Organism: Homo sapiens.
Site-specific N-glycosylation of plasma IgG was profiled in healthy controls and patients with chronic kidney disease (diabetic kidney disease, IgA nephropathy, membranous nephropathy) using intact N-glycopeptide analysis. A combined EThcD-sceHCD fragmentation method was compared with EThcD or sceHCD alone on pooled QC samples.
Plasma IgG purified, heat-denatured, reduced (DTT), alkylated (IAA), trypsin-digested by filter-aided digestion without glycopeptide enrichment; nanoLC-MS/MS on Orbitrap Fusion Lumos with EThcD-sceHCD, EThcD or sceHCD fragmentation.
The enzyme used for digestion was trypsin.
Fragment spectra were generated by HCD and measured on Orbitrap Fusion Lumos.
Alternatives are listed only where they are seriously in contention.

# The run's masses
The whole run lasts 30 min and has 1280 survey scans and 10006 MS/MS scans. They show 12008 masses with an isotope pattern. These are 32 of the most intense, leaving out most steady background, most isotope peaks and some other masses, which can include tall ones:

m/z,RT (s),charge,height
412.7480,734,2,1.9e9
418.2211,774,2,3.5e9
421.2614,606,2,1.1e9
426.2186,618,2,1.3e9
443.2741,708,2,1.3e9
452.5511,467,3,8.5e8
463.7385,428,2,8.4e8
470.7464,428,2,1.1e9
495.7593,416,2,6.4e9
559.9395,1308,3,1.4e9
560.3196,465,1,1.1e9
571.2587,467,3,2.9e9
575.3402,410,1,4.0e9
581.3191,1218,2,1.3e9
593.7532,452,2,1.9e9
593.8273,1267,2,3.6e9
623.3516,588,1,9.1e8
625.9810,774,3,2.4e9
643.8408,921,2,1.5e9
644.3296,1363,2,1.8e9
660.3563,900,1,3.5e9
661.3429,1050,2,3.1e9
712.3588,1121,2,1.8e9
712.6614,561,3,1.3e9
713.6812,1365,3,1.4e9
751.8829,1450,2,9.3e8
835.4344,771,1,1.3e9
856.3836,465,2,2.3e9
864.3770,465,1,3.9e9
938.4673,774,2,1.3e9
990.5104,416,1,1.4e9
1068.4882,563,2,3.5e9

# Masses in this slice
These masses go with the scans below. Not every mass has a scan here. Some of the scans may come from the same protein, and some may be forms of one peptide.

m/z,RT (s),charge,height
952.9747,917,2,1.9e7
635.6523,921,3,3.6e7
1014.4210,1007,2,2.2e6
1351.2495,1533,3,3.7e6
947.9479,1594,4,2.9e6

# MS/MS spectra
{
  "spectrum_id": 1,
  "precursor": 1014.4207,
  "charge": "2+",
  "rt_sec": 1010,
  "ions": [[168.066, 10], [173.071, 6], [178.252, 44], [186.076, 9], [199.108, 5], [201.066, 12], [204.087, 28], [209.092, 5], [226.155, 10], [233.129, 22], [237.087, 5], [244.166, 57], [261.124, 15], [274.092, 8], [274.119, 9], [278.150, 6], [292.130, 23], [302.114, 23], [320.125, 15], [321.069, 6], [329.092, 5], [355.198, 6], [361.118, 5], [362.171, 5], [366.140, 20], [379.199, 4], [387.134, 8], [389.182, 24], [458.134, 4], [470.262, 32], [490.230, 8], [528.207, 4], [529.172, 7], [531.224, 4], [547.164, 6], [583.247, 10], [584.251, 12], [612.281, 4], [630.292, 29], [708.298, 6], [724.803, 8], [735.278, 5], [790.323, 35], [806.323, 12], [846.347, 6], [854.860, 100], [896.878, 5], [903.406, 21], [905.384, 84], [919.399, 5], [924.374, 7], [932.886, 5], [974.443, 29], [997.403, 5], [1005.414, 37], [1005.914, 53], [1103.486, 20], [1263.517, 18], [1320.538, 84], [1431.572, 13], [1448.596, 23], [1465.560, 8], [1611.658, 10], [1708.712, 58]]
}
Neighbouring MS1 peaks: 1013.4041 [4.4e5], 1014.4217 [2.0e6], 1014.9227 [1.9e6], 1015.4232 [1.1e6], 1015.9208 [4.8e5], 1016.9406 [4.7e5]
Matched peaks: TP internal 199.108, y2-H2O 226.155, PY-CO internal 233.129, y2 244.166, PY internal 261.124, a2 292.130, b2-H2O 302.114, b2 320.125, C[+57.0215]C[+57.0215] internal 321.069, y3-H2O 355.198, C[+57.0215]EA internal 361.118, TPY internal 362.171, C[+57.0215]PE internal 387.134, a3 389.182, y4 470.262, TPYQ internal 490.230, C[+57.0215]C[+57.0215]PE internal 547.164, y5-H2O 612.281, y5 630.292, b5 708.298, y12 2+ 724.803, PYQGC[+57.0215]E internal 735.278, y6 790.323, y14-NH3 2+ 846.347, y14 2+ 854.860, y15-NH3 2+ 896.878, y7 903.406, y15 2+ 905.384, y8 974.443, precursor-H2O 2+ 1005.414, precursor-NH3 2+ 1005.914, y9 1103.486, y10 1263.517, y11 1320.538, y12-NH3 1431.572, y12 1448.596, y13 1611.658, y14 1708.712
Sequence: W[+31.9898]TPYQGC[+57.0215]EALC[+57.0215]C[+57.0215]PEPK, 90%

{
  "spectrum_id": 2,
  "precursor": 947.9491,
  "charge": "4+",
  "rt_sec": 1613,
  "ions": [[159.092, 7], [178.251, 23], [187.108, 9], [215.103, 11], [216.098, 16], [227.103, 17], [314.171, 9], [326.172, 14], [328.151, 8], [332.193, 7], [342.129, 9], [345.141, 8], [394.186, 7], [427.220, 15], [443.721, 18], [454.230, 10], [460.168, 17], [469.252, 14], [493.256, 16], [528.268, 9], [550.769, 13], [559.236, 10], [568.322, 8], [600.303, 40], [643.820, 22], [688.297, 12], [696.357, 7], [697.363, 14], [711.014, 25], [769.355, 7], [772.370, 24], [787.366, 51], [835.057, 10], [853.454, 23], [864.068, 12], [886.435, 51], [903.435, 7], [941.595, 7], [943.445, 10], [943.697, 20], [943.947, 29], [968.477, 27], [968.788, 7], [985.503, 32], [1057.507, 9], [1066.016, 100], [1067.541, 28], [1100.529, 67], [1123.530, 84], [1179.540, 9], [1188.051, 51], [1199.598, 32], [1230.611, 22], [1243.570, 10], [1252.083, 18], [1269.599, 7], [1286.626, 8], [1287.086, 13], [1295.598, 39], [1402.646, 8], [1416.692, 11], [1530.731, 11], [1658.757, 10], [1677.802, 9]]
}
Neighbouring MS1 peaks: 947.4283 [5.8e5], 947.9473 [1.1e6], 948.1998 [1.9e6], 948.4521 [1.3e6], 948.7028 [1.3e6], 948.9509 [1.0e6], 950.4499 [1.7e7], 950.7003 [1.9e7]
Matched peaks: immonium W 159.092, VS internal 187.108, VD internal 215.103, SQ internal 216.098, PE internal 227.103, VVD internal 314.171, PEV internal 326.172, b3 328.151, y3 332.193, EDP internal 342.129, SQE internal 345.141, b4 427.220, PEVQ internal 454.230, SQED internal 460.168, y4 469.252, b5 528.268, y5 568.322, b6 688.297, y6 697.363, y18 3+ 711.014, b7-H2O 769.355, b7 787.366, y21 3+ 835.057, y8 853.454, y22 3+ 864.068, b8 886.435, y15 2+ 903.435, precursor-H2O 4+ 943.445, precursor-NH3 4+ 943.697, precursor-NH3 4+ M+1 943.947, y9 968.477, b9 985.503, y18-NH3 2+ 1057.507, y18 2+ 1066.016, y10 1067.541, b10 1100.529, y19 2+ 1123.530, y20-NH3 2+ 1179.540, y20 2+ 1188.051, b11 1199.598, y11 1230.611, y21-NH3 2+ 1243.570, y21 2+ 1252.083, b12 1286.626, y22-NH3 2+ 1287.086, y22 2+ 1295.598, y24 2+ 1402.646, y12 1416.692, y13 1530.731, b15 1658.757, y14 1677.802
Sequence: PTEVTC[+57.0215]VVVDVSQEDPEVQFNWYVDGVEVHNAK, 40%; or TPEVTC[+57.0215]VVVDVSQEDPEVQFNWYVDGVEVHNAK, 35%

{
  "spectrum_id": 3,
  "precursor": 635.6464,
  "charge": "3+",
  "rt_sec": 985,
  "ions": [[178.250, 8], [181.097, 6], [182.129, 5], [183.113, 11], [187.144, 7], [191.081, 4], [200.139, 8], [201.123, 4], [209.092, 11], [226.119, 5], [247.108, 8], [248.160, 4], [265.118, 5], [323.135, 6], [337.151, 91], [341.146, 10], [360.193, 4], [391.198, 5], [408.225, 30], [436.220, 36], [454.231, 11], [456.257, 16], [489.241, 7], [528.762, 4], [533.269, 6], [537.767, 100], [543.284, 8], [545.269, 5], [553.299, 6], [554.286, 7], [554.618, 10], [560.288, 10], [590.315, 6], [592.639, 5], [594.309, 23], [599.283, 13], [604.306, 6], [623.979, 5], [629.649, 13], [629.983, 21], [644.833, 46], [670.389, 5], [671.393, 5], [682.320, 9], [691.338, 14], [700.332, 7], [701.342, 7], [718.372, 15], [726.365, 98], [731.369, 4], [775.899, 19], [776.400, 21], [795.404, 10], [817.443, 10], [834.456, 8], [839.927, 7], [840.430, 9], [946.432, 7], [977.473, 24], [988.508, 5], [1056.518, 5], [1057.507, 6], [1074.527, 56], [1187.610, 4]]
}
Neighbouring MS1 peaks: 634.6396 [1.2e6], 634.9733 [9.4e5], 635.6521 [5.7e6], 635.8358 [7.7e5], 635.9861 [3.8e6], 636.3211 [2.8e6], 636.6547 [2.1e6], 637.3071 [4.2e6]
Matched peaks: y3-H2O 2+ 181.097, b2-H2O 209.092, PQ internal 226.119, YT-H2O internal 247.108, y2 248.160, YT internal 265.118, b3-H2O 337.151, QVY internal 391.198, b4-H2O 436.220, b4 454.231, y8 2+ 489.241, y9-H2O 2+ 528.762, y9 2+ 537.767, y14 3+ 560.288, y15 3+ 592.639, y10 2+ 594.309, b5-H2O 599.283, precursor-H2O 3+ 629.649, precursor-NH3 3+ 629.983, y11 2+ 644.833, b6-H2O 700.332, y12 2+ 726.365, y13 2+ 775.899, y13 2+ M+1 776.400, y14 2+ 839.927, y14 2+ M+1 840.430, y8 977.473, y9-H2O 1056.518, y9-NH3 1057.507, y9 1074.527, y10 1187.610
Sequence: EPQVYTLPPSREEMTK, 85%

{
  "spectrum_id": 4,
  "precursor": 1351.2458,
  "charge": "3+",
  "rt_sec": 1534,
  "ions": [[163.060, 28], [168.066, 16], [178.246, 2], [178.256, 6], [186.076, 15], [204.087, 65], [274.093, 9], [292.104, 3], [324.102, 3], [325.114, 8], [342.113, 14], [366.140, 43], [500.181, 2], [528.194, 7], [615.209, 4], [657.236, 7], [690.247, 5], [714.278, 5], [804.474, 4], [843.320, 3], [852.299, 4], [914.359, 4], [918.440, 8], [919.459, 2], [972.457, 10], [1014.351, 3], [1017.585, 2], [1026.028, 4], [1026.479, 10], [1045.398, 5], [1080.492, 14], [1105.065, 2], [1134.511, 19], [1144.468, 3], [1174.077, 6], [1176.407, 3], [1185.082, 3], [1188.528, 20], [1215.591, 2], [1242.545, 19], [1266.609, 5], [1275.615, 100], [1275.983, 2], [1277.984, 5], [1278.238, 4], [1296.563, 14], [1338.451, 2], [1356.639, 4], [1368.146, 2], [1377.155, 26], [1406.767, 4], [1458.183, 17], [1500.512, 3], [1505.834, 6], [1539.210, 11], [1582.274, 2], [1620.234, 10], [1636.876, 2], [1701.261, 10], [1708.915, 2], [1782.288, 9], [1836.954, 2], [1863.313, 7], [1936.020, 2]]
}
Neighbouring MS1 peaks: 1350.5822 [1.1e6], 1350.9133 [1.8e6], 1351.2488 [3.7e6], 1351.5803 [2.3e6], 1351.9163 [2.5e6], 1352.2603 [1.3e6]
Matched peaks: ox HexNAc-2H2O 168.066, ox HexNAc-H2O 186.076, ox HexNAc 204.087, y2-H2O 324.102, y2 342.113, ox HexHexNAc 366.140, y4 500.181, ox Hex2HexNAc 528.194, y5 615.209, y6 714.278, b8 804.474, y7 843.320, y8 914.359, Y2 3+ 918.440, Y3 3+ 972.457, b10 1017.585, Y4 3+ 1026.479, y9 1045.398, Y5 3+ 1080.492, y10 1144.468, Y0 2+ 1174.077, Y1 2+ 1275.615, Y2 2+ 1377.155, Y3 2+ 1458.183, Y4 2+ 1539.210, Y5 2+ 1620.234
Sequence: LAGKPTHVNVSVVMAEVDGTC[+57.0215]Y carrying about 1703 Da of N-glycan of unsettled composition, taking the precursor as the M+2 isotope peak, 90%

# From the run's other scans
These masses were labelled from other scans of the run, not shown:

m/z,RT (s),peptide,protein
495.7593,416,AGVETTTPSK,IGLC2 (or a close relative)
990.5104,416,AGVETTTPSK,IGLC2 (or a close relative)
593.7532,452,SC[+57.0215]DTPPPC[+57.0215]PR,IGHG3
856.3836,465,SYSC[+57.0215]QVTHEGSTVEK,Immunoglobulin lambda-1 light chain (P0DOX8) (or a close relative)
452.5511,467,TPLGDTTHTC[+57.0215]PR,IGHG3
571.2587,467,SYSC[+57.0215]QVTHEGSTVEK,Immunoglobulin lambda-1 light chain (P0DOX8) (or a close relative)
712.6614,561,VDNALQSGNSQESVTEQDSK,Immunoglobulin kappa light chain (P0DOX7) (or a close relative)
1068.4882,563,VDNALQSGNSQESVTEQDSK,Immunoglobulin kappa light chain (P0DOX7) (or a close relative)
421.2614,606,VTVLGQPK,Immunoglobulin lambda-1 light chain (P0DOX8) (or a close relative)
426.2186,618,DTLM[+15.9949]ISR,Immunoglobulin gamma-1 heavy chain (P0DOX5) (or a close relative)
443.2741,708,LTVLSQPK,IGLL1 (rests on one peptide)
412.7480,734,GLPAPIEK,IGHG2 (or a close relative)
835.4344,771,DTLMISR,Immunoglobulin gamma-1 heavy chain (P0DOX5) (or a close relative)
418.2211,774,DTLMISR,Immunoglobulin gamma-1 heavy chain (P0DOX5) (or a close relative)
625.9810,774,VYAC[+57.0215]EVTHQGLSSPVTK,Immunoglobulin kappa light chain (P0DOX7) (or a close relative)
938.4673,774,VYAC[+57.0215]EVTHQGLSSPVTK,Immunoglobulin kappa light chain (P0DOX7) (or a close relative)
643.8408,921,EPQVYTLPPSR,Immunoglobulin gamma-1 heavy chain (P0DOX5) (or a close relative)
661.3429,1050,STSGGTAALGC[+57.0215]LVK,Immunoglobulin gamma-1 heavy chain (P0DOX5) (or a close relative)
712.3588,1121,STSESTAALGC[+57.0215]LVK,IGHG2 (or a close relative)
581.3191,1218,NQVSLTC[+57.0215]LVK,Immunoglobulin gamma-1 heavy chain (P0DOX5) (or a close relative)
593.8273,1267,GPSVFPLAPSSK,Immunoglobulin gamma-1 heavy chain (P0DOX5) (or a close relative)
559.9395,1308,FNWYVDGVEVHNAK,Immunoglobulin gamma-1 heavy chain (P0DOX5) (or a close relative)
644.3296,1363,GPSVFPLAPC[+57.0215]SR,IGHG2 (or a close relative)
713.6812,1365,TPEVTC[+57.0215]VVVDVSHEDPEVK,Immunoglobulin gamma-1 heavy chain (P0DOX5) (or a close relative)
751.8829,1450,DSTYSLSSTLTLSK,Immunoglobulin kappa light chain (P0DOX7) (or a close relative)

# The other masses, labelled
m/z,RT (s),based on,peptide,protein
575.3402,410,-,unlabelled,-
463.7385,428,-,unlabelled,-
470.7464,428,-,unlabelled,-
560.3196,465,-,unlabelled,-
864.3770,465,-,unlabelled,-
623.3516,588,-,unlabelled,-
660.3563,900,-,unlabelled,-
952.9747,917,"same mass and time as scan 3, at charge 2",EPQVYTLPPSREEMTK,IGHG2 (or a close relative)
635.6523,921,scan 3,EPQVYTLPPSREEMTK,IGHG2 (or a close relative)
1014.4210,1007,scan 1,W[+31.9898]TPYQGC[+57.0215]EALC[+57.0215]C[+57.0215]PEPK,C4BPA
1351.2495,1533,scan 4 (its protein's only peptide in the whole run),"LAGKPTHVNVSVVMAEVDGTC[+57.0215]Y carrying about 1703 Da of N-glycan of unsettled composition, taking the precursor as the M+2 isotope peak",IGHA1 (rests on one peptide)
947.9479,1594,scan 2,PTEVTC[+57.0215]VVVDVSQEDPEVQFNWYVDGVEVHNAK (only a guess),-